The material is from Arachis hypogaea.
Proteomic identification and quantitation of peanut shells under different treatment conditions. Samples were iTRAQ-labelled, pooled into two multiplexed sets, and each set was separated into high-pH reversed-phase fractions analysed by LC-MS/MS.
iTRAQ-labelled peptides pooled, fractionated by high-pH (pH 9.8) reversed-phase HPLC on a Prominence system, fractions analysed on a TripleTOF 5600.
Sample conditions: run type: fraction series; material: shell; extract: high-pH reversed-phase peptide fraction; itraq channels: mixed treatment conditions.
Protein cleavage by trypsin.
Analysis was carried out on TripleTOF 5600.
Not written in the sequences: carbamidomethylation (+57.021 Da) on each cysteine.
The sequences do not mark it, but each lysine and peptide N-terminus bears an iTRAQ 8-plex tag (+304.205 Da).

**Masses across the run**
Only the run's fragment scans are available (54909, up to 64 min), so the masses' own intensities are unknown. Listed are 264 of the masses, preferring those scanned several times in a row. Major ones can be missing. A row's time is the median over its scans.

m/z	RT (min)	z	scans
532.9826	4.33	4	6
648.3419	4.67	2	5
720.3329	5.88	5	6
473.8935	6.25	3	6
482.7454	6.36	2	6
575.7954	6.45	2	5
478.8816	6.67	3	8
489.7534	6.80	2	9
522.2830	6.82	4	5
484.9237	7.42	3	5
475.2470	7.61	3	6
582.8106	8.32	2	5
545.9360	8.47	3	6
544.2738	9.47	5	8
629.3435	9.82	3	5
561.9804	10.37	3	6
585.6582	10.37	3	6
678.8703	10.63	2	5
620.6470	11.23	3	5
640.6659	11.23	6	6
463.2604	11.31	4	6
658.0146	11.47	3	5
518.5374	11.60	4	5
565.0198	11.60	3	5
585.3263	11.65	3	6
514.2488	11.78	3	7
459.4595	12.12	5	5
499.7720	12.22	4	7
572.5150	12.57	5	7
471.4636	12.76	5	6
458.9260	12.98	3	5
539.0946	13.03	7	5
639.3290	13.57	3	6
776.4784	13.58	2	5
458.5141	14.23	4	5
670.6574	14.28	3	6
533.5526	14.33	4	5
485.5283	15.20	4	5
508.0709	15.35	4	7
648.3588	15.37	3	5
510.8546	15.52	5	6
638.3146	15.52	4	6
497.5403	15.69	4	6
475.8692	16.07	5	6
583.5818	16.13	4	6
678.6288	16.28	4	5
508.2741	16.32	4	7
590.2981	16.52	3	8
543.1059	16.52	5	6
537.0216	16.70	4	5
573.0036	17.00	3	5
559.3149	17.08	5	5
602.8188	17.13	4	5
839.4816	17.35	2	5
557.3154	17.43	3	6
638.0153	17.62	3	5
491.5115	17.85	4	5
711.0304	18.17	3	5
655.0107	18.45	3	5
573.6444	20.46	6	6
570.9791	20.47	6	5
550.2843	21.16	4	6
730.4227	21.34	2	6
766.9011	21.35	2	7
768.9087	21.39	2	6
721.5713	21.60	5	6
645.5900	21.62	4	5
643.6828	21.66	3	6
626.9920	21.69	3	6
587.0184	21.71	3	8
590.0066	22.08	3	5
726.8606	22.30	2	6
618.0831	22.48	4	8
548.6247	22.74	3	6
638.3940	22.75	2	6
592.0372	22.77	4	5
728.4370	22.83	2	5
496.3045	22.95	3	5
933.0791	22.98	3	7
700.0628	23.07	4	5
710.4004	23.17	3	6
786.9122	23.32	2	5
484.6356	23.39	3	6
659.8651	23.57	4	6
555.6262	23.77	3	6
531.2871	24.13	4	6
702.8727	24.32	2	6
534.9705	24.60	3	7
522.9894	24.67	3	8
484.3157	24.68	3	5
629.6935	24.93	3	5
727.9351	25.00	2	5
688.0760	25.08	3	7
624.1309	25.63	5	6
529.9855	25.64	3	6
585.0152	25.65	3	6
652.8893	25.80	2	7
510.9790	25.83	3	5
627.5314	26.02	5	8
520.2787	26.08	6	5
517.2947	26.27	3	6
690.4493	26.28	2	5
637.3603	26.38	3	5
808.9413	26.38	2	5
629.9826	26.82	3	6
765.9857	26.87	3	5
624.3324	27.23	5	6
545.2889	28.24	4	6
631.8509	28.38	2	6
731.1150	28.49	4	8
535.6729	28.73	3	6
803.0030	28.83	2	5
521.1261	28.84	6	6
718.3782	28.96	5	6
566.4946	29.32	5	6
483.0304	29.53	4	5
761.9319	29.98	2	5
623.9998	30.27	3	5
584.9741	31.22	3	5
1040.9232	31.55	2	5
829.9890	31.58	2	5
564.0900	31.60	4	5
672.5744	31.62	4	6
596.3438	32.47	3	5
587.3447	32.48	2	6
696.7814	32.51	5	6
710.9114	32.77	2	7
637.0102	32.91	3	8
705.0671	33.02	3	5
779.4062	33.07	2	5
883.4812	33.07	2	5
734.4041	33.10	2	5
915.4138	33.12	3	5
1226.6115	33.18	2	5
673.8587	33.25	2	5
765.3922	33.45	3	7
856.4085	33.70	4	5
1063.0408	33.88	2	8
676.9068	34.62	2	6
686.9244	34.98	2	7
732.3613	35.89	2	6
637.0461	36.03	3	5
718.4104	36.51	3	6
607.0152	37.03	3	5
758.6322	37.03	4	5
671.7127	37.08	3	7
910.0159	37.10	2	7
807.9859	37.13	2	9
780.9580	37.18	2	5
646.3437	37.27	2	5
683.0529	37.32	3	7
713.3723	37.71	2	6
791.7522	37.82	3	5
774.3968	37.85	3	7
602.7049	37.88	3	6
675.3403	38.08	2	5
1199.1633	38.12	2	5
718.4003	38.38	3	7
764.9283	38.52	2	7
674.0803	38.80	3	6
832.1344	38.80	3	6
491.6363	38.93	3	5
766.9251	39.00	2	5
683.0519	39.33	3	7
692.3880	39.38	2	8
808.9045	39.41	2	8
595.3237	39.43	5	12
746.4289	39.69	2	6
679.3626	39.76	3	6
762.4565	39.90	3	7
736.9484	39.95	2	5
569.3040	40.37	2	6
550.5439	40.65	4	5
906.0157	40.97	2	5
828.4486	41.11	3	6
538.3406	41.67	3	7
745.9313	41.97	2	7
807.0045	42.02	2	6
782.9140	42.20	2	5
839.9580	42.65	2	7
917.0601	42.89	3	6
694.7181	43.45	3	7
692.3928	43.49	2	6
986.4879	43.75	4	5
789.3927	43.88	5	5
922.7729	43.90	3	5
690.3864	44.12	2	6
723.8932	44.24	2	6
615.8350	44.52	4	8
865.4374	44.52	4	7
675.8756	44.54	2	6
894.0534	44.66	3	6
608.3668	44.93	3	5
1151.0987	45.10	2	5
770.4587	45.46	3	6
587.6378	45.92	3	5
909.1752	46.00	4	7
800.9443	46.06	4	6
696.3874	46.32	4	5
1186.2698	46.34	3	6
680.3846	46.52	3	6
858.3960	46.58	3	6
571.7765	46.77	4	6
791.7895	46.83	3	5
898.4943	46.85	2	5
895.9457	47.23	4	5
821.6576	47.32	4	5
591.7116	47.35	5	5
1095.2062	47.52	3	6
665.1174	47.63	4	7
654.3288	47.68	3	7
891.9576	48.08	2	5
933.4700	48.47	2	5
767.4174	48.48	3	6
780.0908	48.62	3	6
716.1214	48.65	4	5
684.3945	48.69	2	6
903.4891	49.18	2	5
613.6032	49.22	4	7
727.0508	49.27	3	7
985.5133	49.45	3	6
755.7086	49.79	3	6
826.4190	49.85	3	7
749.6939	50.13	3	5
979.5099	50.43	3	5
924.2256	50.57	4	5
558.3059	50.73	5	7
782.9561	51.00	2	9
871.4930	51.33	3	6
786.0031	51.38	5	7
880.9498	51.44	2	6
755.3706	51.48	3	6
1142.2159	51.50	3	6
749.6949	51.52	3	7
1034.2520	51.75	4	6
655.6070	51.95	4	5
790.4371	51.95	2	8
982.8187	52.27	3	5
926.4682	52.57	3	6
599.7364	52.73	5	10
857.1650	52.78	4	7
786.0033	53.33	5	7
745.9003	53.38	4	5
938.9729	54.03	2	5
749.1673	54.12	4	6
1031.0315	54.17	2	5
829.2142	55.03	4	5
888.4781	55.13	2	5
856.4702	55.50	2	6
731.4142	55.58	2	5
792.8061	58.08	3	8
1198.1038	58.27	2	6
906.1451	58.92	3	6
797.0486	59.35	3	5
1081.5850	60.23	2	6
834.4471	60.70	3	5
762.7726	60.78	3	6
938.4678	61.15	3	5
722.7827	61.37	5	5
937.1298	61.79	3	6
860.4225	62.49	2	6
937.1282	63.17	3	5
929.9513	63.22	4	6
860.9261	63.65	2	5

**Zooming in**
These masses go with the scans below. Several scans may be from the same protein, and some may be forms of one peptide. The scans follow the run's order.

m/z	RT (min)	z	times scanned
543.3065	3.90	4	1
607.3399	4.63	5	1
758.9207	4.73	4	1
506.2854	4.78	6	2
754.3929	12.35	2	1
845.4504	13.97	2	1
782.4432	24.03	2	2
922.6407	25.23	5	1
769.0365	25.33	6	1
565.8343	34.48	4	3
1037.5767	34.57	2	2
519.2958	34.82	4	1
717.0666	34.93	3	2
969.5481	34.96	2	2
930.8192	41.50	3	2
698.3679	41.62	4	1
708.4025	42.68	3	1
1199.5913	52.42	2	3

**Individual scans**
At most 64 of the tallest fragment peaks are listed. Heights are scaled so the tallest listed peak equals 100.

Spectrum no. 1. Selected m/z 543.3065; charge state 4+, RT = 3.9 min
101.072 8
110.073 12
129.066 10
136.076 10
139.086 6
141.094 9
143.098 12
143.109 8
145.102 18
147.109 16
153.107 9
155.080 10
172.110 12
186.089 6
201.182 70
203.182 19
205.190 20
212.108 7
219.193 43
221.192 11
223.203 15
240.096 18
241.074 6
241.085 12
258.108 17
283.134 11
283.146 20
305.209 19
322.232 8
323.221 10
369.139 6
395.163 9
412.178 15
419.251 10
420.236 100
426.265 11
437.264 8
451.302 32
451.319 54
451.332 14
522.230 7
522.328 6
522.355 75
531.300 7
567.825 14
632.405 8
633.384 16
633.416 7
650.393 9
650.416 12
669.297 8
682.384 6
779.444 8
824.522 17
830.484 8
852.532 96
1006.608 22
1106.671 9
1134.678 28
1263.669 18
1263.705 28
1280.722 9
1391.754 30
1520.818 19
Peak assignments:
int. PG: 155.08
int. QE-H2O: 240.10
int. QE: 258.11
intact tag: 305.21
int. PGQE: 412.18
b1: 420.24
y1: 451.32
y2: 522.36
y3-NH3: 633.38
y3: 650.42
y4: 779.44
b2: 852.53
b4: 1006.61
a5: 1106.67
b5: 1134.68
b6: 1263.71
b7: 1391.75
b8: 1520.82
Best match: DKPGQEQEQAK (99%)
Protein: Protein disulfide-isomerase (Ahy_A07g033739, A0A445C9Y8)

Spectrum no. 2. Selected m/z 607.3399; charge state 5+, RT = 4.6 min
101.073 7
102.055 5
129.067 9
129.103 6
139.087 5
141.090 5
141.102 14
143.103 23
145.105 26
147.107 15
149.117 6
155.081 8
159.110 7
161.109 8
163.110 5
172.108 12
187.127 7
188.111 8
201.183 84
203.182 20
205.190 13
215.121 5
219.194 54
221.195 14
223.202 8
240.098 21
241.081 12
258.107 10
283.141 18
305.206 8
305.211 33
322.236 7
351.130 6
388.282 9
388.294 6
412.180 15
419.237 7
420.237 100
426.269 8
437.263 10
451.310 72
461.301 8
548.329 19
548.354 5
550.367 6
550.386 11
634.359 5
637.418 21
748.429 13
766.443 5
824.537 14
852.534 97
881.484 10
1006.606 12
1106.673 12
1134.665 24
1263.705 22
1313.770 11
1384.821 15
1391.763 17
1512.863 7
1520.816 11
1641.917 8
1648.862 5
Relative to scan 1, the neutral mass is about 862.47 Da heavier. The peaks in common include scan 1's b1, b2, b4, b5, b6, b7, b8 and y1. Moved by the same mass: that scan's y2 to 1384.82 (y7 here), y3 to 1512.86 (y8 here), y4 to 1641.92 (y9 here).
Peak assignments:
imm E: 102.06
int. PG: 155.08
int. QE-H2O: 240.10
int. QE: 258.11
intact tag: 305.21
int. PGQE: 412.18
b1: 420.24
y1: 451.31
int. KD: 548.33
y2: 550.39
y3: 637.42
y8-NH3²⁺: 748.43
a2: 824.54
b2: 852.53
y5: 881.48
b4: 1006.61
a5: 1106.67
b5: 1134.67
b6: 1263.71
y6: 1313.77
y7: 1384.82
b7: 1391.76
y8: 1512.86
b8: 1520.82
y9: 1641.92
b9: 1648.86
Best match: DKPGQEQEQAKDESVK (99%)
Protein: Protein disulfide-isomerase (Ahy_A07g033739, A0A445C9Y8)

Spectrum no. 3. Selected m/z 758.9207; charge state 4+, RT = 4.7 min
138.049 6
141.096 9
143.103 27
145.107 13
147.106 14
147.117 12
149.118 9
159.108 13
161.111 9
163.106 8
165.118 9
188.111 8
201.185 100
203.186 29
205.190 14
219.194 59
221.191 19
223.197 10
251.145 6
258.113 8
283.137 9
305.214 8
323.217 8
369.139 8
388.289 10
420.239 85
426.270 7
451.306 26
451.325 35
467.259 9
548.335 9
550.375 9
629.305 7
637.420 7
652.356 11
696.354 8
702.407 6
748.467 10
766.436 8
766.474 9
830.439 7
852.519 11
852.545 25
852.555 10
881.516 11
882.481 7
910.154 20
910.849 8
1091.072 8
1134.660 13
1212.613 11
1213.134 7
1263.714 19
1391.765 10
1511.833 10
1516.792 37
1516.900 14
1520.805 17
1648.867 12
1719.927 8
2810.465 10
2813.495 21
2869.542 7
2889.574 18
The same neutral mass as scan 2, in a different charge state and at about the same time. Recurring here: scan 2's b1, b2, b5, b6, b7, b8, b9 and y3.
Peak assignments:
int. PGQ: 283.14
intact tag: 305.21
b1: 420.24
y1: 451.33
y3: 637.42
y4: 766.47
b2: 852.55
y14²⁺: 1091.07
b5: 1134.66
b6: 1263.71
b7: 1391.77
b8: 1520.81
b9: 1648.87
b10: 1719.93
Best match: DKPGQEQEQAKDESVK (99%)
Protein: Protein disulfide-isomerase (Ahy_A07g033739, A0A445C9Y8)

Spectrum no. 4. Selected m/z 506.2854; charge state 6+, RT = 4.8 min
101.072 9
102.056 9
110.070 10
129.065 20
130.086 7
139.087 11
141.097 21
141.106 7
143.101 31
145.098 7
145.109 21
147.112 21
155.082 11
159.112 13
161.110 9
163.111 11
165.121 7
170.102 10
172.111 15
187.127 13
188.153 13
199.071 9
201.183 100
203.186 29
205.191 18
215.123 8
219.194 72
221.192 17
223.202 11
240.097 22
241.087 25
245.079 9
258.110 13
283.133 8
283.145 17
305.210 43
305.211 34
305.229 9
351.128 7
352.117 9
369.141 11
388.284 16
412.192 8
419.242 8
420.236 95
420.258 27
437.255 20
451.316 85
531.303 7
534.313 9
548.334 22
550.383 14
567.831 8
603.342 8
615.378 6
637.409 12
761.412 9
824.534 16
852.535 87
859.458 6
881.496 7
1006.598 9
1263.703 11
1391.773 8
Same neutral mass as scan 2, at another charge and at about the same time. Shared peaks include that scan's b2, b4, b6, b7, y1, y2, y3 and y5.
Peak assignments:
imm Q: 101.07
imm E: 102.06
intact tag: 305.21
b1: 420.24
y1: 451.32
y2: 550.38
b5²⁺: 567.83
y3: 637.41
a2: 824.53
b2: 852.54
y5: 881.50
b4: 1006.60
b6: 1263.70
b7: 1391.77
Best match: DKPGQEQEQAKDESVK (99%)
Protein: Protein disulfide-isomerase (Ahy_A07g033739, A0A445C9Y8)

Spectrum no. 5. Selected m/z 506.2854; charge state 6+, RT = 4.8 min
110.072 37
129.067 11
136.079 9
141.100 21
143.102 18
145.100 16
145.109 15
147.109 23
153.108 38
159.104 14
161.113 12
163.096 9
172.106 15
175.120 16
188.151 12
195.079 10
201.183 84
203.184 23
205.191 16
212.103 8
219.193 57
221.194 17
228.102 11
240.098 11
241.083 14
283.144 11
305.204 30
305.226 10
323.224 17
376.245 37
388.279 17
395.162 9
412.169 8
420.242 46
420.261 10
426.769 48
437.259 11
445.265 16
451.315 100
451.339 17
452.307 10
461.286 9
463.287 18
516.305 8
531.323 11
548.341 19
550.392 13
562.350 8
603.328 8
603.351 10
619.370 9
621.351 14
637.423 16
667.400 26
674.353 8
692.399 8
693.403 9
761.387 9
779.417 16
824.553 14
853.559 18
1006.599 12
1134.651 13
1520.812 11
Same precursor as scan 4 and at about the same time. Recurring here: that scan's b1, b4, y1, y2 and y3.
Peak assignments:
b1: 420.24
b2²⁺: 426.77
y1: 451.32
y2: 550.39
int. AKD: 619.37
y3: 637.42
a2: 824.55
b4: 1006.60
b5: 1134.65
b8: 1520.81
Best match: DKPGQEQEQAKDESVK (99%)
Protein: Protein disulfide-isomerase (Ahy_A07g033739, A0A445C9Y8)

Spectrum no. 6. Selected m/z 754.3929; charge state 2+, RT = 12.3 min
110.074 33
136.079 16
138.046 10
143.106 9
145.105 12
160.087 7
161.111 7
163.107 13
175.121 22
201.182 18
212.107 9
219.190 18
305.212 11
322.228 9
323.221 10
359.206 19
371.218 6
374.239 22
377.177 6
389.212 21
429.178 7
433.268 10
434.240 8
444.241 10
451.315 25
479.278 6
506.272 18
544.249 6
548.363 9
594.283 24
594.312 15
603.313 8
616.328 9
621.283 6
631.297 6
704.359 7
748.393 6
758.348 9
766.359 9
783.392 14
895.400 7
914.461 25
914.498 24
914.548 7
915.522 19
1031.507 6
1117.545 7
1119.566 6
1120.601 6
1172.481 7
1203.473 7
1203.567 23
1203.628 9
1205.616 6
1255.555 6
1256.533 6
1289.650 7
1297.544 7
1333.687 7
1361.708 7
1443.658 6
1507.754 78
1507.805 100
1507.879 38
Peak assignments:
y1: 175.12
intact tag: 305.21
y3: 389.21
b2: 479.28
b3: 594.31
y5: 603.31
y6: 704.36
y8: 914.50
b10: 1333.69
prec: 1507.81
Best match: SSDPITVDVDR (90%)
Protein: Protein disulfide-isomerase (Ahy_A03g016881, A0A445E4K7)

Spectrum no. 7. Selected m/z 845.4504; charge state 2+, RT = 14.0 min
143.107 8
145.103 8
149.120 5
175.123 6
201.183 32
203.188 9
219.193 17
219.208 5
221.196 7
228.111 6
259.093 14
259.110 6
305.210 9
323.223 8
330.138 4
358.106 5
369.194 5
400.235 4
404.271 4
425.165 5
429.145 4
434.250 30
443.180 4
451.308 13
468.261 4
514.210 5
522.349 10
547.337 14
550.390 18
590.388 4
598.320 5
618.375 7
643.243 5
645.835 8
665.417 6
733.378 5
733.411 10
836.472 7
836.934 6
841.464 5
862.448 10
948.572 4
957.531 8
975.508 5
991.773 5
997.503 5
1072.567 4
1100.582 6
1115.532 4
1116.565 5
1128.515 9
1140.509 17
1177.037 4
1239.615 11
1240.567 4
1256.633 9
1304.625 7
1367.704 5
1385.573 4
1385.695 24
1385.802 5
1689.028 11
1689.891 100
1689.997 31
Peak assignments:
b1: 434.25
b2: 547.34
y2: 550.39
a3: 590.39
b3: 618.38
y3: 665.42
b4: 733.41
prec-H2O²⁺: 836.47
prec-NH3²⁺: 836.93
b5: 862.45
y5: 957.53
y6: 1072.57
b8: 1239.62
Best match: EIAN[Deamidated]EYDVK (99%)
Protein: Protein disulfide-isomerase (Ahy_A07g033739, A0A445C9Y8)

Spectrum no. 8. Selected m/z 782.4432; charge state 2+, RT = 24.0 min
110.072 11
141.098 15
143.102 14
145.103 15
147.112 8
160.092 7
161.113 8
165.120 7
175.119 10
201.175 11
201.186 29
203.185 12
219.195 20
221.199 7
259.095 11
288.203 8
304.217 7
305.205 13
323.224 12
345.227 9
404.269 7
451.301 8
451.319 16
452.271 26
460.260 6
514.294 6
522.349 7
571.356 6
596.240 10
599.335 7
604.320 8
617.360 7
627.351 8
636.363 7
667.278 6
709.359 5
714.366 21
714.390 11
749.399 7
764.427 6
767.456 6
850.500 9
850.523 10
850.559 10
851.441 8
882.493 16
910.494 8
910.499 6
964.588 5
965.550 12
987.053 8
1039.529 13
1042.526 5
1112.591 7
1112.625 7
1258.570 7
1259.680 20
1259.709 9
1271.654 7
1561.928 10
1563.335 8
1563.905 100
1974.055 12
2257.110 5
Peak assignments:
y1: 451.32
b1: 452.27
y2: 522.35
a2: 571.36
b2: 599.34
b3: 714.37
y5: 850.52
b5-H2O: 910.50
y6: 965.55
b6: 1042.53
y7: 1112.63
Best match: FFN[Deamidated]TLNAK (85%); else another sequence or form (15%)
Protein: Protein disulfide-isomerase (Ahy_A07g033739, A0A445C9Y8)

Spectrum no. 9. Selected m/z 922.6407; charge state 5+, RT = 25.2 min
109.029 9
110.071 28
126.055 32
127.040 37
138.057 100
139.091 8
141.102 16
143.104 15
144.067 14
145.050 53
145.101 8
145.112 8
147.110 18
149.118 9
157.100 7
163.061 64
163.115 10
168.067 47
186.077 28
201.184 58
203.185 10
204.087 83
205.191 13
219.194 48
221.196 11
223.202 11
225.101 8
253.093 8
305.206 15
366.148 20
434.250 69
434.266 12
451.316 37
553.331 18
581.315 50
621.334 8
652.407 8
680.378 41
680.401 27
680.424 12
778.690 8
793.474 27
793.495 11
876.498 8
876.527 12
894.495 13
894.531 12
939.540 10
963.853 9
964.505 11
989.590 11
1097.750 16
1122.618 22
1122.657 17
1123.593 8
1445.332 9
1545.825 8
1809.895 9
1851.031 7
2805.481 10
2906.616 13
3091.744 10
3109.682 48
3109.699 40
Peak assignments:
imm H: 110.07
HexNAc fragment: 138.06
HexNAc fragment: 144.07
HexNAc-2H2O: 168.07
HexNAc-H2O: 186.08
HexNAc: 204.09
int. DH: 253.09
b1: 434.25
y1: 451.32
a2: 553.33
b2: 581.32
b8-H2O²⁺: 621.33
a3: 652.41
b3: 680.40
b4: 793.47
b5-H2O: 876.53
b5: 894.53
b6-H2O: 989.59
y4: 1097.75
b7: 1122.62
b13: 1809.90
Y0: 2906.62
Y1: 3109.70
Best match: EFVLTLDHSNFSDTIKK carrying about 1703 Da of N-glycan of unsettled composition (90%)
Protein: Protein disulfide-isomerase (Ahy_A07g033739, A0A445C9Y8)

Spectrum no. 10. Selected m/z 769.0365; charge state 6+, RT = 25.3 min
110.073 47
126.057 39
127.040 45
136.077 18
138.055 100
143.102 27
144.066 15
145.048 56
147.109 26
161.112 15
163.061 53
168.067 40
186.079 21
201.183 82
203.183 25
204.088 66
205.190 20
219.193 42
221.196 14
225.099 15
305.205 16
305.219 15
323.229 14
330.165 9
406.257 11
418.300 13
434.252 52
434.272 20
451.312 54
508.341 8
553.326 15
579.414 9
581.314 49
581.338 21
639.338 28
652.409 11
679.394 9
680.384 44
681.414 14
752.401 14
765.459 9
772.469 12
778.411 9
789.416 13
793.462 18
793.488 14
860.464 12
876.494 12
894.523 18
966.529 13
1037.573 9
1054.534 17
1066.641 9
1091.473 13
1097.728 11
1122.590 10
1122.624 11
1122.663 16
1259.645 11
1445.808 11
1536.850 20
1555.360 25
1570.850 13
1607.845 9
Peak assignments: -
Best match: none found

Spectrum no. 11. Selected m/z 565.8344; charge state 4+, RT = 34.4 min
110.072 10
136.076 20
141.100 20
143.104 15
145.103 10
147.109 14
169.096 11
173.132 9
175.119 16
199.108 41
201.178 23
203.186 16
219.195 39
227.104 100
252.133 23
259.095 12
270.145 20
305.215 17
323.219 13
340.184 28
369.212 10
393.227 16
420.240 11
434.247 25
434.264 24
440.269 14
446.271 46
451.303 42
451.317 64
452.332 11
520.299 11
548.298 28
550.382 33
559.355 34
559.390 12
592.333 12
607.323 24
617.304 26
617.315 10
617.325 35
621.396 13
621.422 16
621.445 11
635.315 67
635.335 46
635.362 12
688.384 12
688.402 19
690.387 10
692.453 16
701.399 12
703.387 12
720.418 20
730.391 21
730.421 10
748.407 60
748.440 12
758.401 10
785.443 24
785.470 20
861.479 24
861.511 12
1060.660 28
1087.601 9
Peak assignments:
int. PAT-H2O: 252.13
int. PAT: 270.15
int. IPE: 340.18
int. PATV: 369.21
b1: 434.25
y1: 451.32
a2: 520.30
b2: 548.30
y2: 550.38
b3-H2O: 617.32
y3: 621.42
b3: 635.34
y4: 692.45
a4: 720.42
b4-H2O: 730.39
b4: 748.41
b5: 861.51
y8: 1060.66
b7: 1087.60
Best match: ENSIIPEIPATVAAVK (99%)
Protein: quinol--cytochrome-c reductase (Ahy_B06g084479, A0A444YS04)

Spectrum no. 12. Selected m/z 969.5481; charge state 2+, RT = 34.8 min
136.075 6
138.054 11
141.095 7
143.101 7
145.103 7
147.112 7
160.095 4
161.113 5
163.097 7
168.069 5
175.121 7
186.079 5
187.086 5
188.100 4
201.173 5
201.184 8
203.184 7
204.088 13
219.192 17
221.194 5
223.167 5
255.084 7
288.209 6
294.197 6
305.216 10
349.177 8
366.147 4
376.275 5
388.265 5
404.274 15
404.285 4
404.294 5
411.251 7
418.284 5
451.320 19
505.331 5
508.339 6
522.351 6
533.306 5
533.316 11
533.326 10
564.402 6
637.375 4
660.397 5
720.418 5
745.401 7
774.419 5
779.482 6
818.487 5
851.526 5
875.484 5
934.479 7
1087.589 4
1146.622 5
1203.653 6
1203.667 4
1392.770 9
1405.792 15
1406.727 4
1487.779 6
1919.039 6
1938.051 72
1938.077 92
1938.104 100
Peak assignments:
b1: 404.29
y1: 451.32
a2: 505.33
b2: 533.33
y2: 564.40
b4: 745.40
y4: 851.53
b7: 1087.59
y9: 1405.79
b10: 1487.78
prec: 1938.10
Best match: VEPDQLTTWLK (75%); else another sequence or form (25%)
Protein: Protein disulfide-isomerase (Ahy_A07g033739, A0A445C9Y8), if the peptide is right

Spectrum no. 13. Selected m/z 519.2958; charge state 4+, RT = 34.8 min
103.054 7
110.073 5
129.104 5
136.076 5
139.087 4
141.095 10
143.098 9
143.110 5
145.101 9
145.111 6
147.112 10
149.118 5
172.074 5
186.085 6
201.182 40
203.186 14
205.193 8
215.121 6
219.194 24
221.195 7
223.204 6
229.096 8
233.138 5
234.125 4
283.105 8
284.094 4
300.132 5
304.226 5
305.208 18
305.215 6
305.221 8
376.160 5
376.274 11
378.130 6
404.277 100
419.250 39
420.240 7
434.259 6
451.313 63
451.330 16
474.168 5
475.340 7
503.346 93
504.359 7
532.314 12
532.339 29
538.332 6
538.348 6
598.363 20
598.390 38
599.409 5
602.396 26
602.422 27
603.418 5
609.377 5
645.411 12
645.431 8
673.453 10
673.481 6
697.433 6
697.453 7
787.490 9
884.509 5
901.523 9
Peak assignments:
int. AN: 186.09
int. NNF: 376.16
int. FDD: 378.13
b1: 404.28
y1: 451.31
b2: 503.35
y2: 598.39
b3: 602.42
b4: 673.45
y3: 697.45
b5: 787.49
b6-NH3: 884.51
b6: 901.52
Best match: VVVANNFDDVVFK (99%)
Protein: Protein disulfide-isomerase (Ahy_A07g033739, A0A445C9Y8)

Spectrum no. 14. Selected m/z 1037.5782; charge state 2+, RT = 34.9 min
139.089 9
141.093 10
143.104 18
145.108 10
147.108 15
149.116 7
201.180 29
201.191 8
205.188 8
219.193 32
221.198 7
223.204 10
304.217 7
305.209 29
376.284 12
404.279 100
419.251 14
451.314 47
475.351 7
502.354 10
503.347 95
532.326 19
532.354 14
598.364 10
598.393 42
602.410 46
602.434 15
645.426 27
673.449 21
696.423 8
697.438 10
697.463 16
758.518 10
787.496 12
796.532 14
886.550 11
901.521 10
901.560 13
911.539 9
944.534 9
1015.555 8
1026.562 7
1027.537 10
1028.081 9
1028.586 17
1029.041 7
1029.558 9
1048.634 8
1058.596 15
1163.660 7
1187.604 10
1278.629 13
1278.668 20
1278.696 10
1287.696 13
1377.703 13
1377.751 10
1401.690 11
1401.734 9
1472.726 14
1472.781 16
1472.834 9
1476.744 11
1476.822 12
The same neutral mass as scan 13, in a different charge state and at about the same time. Recurring here: that scan's b1, b2, b3, b4, b5, y1, y2 and y3.
Peak assignments:
a1: 376.28
b1: 404.28
y1: 451.31
a2: 475.35
b2: 503.35
y2: 598.39
b3: 602.41
b4: 673.45
y3: 697.46
b5: 787.50
y4: 796.53
y5: 911.54
y6: 1026.56
prec-H2O²⁺: 1028.59
b9: 1278.67
y8: 1287.70
b10: 1377.75
y9: 1401.73
y10: 1472.78
b11: 1476.82
Best match: VVVANNFDDVVFK (99%)
Protein: Protein disulfide-isomerase (Ahy_A07g033739, A0A445C9Y8)

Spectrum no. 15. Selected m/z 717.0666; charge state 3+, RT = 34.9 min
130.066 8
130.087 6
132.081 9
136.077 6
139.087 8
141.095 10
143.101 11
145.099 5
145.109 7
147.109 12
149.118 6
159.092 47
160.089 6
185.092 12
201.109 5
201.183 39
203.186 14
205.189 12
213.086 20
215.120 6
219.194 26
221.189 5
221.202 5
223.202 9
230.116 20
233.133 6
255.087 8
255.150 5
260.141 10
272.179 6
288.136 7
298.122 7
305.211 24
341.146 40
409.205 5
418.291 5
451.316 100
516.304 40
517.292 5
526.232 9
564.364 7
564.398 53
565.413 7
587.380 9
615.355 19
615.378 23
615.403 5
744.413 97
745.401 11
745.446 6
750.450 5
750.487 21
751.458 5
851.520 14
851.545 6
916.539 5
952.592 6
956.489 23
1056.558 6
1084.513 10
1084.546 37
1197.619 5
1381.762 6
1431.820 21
Peak assignments:
imm W: 159.09
int. PD-CO: 185.09
int. PD: 213.09
intact tag: 305.21
y1: 451.32
b2: 516.30
y2: 564.40
a3: 587.38
b3: 615.38
b4: 744.41
y3: 750.49
y4: 851.52
b6: 956.49
a7: 1056.56
b7: 1084.55
b8: 1197.62
Best match: PNVEPDQLTTWLK (99%)
Protein: Protein disulfide-isomerase (Ahy_A07g033739, A0A445C9Y8)

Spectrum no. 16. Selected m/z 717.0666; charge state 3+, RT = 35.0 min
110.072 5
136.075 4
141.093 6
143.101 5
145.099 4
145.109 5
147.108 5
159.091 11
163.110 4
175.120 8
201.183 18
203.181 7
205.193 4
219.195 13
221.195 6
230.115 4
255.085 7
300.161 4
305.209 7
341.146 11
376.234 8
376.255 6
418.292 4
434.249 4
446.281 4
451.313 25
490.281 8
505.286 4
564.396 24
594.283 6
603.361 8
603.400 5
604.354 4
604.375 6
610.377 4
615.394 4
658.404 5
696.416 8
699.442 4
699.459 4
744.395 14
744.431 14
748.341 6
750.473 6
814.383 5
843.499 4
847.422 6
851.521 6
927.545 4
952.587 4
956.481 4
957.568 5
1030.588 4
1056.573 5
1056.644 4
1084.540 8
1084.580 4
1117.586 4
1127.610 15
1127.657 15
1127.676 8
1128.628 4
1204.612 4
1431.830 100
The same precursor as scan 15 and at about the same time. Recurring here: scan 15's b6, b7, y1, y2, y3 and y4.
Peak assignments:
imm W: 159.09
intact tag: 305.21
y1: 451.31
y2: 564.40
y3: 750.47
y4: 851.52
b6: 956.48
b7: 1084.54
Best match: PNVEPDQLTTWLK (99%)
Protein: Protein disulfide-isomerase (Ahy_A07g033739, A0A445C9Y8)

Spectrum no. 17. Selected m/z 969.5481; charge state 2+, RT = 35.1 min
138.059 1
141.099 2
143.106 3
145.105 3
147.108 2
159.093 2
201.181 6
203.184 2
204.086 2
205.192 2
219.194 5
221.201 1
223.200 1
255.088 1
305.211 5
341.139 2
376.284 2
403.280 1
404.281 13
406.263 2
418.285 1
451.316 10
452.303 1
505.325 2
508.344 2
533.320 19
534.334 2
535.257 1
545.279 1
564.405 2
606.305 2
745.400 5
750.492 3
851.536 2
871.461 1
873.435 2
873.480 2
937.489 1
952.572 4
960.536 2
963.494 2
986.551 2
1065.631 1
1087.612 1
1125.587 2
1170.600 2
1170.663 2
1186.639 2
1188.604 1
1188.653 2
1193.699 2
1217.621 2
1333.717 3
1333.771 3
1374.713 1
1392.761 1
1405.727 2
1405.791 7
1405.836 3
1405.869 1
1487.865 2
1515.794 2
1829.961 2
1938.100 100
Compared with scan 15, this peptide measures about 211.10 Da lighter. Recurring here: that scan's y1, y2, y3 and y4. Shifted by that mass: that scan's b3 to 404.28 (b1 here), b4 to 533.32 (b2 here), b6 to 745.40 (b4 here).
Peak assignments:
imm W: 159.09
intact tag: 305.21
a1: 376.28
b1: 404.28
y1: 451.32
a2: 505.33
b2: 533.32
y2: 564.41
b4: 745.40
y3: 750.49
y4: 851.54
y5: 952.57
b6: 986.55
b7: 1087.61
b8: 1188.65
y7: 1193.70
b9: 1374.71
y9: 1405.79
prec: 1938.10
Best match: VEPDQLTTWLK (99%)
Protein: Protein disulfide-isomerase (Ahy_A07g033739, A0A445C9Y8)

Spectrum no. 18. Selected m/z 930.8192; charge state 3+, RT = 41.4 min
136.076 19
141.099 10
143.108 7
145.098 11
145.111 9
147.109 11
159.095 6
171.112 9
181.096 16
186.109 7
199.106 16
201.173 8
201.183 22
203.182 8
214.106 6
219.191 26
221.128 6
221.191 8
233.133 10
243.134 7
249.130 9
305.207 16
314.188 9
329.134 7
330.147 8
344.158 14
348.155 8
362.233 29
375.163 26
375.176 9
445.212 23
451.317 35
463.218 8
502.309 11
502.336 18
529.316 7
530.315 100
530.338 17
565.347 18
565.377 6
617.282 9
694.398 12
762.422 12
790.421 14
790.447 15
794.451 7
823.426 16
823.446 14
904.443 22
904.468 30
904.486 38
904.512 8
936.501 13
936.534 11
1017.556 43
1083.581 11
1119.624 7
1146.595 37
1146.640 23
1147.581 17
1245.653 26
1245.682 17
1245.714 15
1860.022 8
Peak assignments:
imm Y: 136.08
b1: 362.23
int. PYN: 375.16
y1: 451.32
int. PTYT: 463.22
a3: 502.34
b3: 530.32
y3: 694.40
b5: 790.45
y4: 823.45
b6: 904.49
y5: 936.53
b7: 1017.56
y6: 1083.58
b8: 1146.60
b9: 1245.68
Best match: GPAPYNLEVPTYTFLEENK (99%)
Protein: quinol--cytochrome-c reductase (Ahy_B06g084479, A0A444YS04)

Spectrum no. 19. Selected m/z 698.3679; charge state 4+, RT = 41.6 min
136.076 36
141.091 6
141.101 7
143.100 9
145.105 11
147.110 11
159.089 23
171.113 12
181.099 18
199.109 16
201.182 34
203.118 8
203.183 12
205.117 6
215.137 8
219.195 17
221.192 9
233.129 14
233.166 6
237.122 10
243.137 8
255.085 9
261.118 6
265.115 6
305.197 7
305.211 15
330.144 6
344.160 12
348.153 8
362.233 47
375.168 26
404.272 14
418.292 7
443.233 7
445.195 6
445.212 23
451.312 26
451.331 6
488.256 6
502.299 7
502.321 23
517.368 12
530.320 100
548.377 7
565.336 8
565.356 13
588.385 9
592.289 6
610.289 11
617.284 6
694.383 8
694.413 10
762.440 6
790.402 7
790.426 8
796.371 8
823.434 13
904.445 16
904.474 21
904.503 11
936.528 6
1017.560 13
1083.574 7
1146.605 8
The same neutral mass as scan 18, at another charge and at about the same time. The peaks in common include scan 18's b6, b7, b8, y1, y3, y4, y5 and y6.
Peak assignments:
imm Y: 136.08
intact tag: 305.21
b1: 362.23
y1: 451.31
a3: 502.32
b3: 530.32
y2: 565.36
int. PYNLE: 617.28
y3: 694.41
a5: 762.44
b5: 790.43
y4: 823.43
b6: 904.47
y5: 936.53
b7: 1017.56
y6: 1083.57
b8: 1146.61
Best match: GPAPYNLEVPTYTFLEENK (99%)
Protein: quinol--cytochrome-c reductase (Ahy_B06g084479, A0A444YS04)

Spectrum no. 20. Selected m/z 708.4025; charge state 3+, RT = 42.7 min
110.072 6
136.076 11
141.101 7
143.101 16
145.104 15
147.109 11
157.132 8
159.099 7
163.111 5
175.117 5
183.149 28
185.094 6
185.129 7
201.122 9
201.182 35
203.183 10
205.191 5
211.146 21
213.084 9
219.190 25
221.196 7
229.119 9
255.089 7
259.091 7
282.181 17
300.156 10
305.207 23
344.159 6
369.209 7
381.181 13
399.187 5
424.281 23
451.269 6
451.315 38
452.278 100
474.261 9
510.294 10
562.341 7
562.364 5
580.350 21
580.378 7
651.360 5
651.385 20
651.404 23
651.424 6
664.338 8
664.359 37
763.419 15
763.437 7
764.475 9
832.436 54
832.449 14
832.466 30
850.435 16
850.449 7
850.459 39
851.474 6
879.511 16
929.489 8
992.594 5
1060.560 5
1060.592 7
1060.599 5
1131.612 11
Peak assignments:
int. PLA: 282.18
int. AID: 300.16
int. PDVS: 399.19
a1: 424.28
y1: 451.32
b1: 452.28
int. PLAID: 510.29
y2-H2O: 562.34
y2: 580.35
y3: 651.40
b3: 664.36
b4: 763.44
y4: 764.48
b5-H2O: 832.45
b5: 850.46
y5: 879.51
b6-H2O: 929.49
y6: 992.59
b7: 1060.60
Best match: FPDVSPLAIDLAEK (99%)
Protein: Mitogen-activated protein kinase (MAPK13, A0A445E4F4)

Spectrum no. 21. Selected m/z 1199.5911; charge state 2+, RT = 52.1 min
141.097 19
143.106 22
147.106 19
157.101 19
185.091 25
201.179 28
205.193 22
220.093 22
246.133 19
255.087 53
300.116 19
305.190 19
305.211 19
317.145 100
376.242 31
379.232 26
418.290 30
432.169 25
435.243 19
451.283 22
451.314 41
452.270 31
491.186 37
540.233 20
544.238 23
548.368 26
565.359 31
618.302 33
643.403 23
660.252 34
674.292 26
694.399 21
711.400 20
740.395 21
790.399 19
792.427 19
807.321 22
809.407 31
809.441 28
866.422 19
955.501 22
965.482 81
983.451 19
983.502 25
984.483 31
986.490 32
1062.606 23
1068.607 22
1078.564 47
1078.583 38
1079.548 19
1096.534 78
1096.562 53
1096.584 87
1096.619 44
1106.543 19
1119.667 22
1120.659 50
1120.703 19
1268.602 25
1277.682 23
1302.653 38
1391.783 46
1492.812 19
Peak assignments:
y2: 220.09
y3-NH3: 300.12
intact tag: 305.21
y3: 317.15
y4: 432.17
int. FNND: 491.19
b2: 565.36
y6: 660.25
b3: 694.40
y7: 807.32
b4: 809.44
a6: 955.50
b6-H2O: 965.48
b6: 983.50
b7-H2O: 1078.56
b7: 1096.58
y12: 1302.65
b10: 1391.78
b11: 1492.81
Best match: FIEDSSIPVVTVFNNDPSN (99%)
Protein: Protein disulfide-isomerase (Ahy_A07g033739, A0A445C9Y8)

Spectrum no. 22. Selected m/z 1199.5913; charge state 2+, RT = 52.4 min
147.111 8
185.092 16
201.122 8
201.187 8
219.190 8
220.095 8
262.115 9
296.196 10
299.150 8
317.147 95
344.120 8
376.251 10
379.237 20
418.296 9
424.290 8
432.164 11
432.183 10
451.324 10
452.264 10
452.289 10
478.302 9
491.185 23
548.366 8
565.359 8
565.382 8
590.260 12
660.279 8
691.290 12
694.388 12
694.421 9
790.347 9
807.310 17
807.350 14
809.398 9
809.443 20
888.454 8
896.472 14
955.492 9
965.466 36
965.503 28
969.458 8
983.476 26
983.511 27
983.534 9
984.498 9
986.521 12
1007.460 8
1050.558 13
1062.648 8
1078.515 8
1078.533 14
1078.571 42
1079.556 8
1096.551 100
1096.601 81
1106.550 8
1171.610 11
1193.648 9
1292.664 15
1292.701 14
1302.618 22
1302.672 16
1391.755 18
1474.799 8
Same precursor as scan 21 and at about the same time. Shared peaks include scan 21's b2, b4, b6, b7, b10, y2 and y3.
Peak assignments:
int. PS: 185.09
y2: 220.10
y3: 317.15
a1: 424.29
y4: 432.18
b1: 452.29
b2: 565.36
b3: 694.42
y7: 807.35
b4: 809.44
b5: 896.47
b6-H2O: 965.50
b6: 983.51
y9: 1007.46
b7-H2O: 1078.57
b7: 1096.60
b8: 1193.65
b9: 1292.70
y12: 1302.62
b10: 1391.76
b11-H2O: 1474.80
Best match: FIEDSSIPVVTVFNNDPSN (99%)
Protein: Protein disulfide-isomerase (Ahy_A07g033739, A0A445C9Y8)

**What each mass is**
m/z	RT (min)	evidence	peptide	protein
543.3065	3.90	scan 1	DKPGQEQEQAK	Protein disulfide-isomerase (A0A445C9Y8)
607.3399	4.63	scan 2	DKPGQEQEQAKDESVK	Protein disulfide-isomerase (A0A445C9Y8)
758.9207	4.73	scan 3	DKPGQEQEQAKDESVK	Protein disulfide-isomerase (A0A445C9Y8)
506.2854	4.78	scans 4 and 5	DKPGQEQEQAKDESVK	Protein disulfide-isomerase (A0A445C9Y8)
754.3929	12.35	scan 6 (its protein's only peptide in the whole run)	SSDPITVDVDR	Protein disulfide-isomerase (A0A445E4K7) (rests on one peptide)
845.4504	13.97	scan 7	EIAN[Deamidated]EYDVK	Protein disulfide-isomerase (A0A445C9Y8)
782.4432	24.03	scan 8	FFN[Deamidated]TLNAK	Protein disulfide-isomerase (A0A445C9Y8)
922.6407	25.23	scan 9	EFVLTLDHSNFSDTIKK with an N-glycan of about 1703 Da, composition not settled	Protein disulfide-isomerase (A0A445C9Y8)
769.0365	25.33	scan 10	unassigned	-
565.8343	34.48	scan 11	ENSIIPEIPATVAAVK	quinol--cytochrome-c reductase (A0A444YS04)
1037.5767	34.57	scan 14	VVVANNFDDVVFK	Protein disulfide-isomerase (A0A445C9Y8)
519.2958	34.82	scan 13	VVVANNFDDVVFK	Protein disulfide-isomerase (A0A445C9Y8)
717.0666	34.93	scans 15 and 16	PNVEPDQLTTWLK	Protein disulfide-isomerase (A0A445C9Y8)
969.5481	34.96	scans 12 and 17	VEPDQLTTWLK	Protein disulfide-isomerase (A0A445C9Y8)
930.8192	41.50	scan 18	GPAPYNLEVPTYTFLEENK	quinol--cytochrome-c reductase (A0A444YS04)
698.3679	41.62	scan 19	GPAPYNLEVPTYTFLEENK	quinol--cytochrome-c reductase (A0A444YS04)
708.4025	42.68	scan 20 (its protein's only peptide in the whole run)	FPDVSPLAIDLAEK	MAPK13 (rests on one peptide)
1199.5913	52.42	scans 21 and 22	FIEDSSIPVVTVFNNDPSN	Protein disulfide-isomerase (A0A445C9Y8)

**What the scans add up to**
- Scans 1, 2, 3, 4, 5, 7, 8, 9, 13, 14, 15, 16, 17, 21 and 22: 9 peptides of Protein disulfide-isomerase (Ahy_A07g033739, A0A445C9Y8). These scans cover residues 34-50, 101-109, 241-259, 266-273, 344-356, 382-394 and 486-501 of its 509 residues. Scan 12 may belong here too.
- Scans 11, 18 and 19: 2 peptides of quinol--cytochrome-c reductase (Ahy_B06g084479, A0A444YS04). These scans cover residues 121-136 and 301-319 of its 323 residues.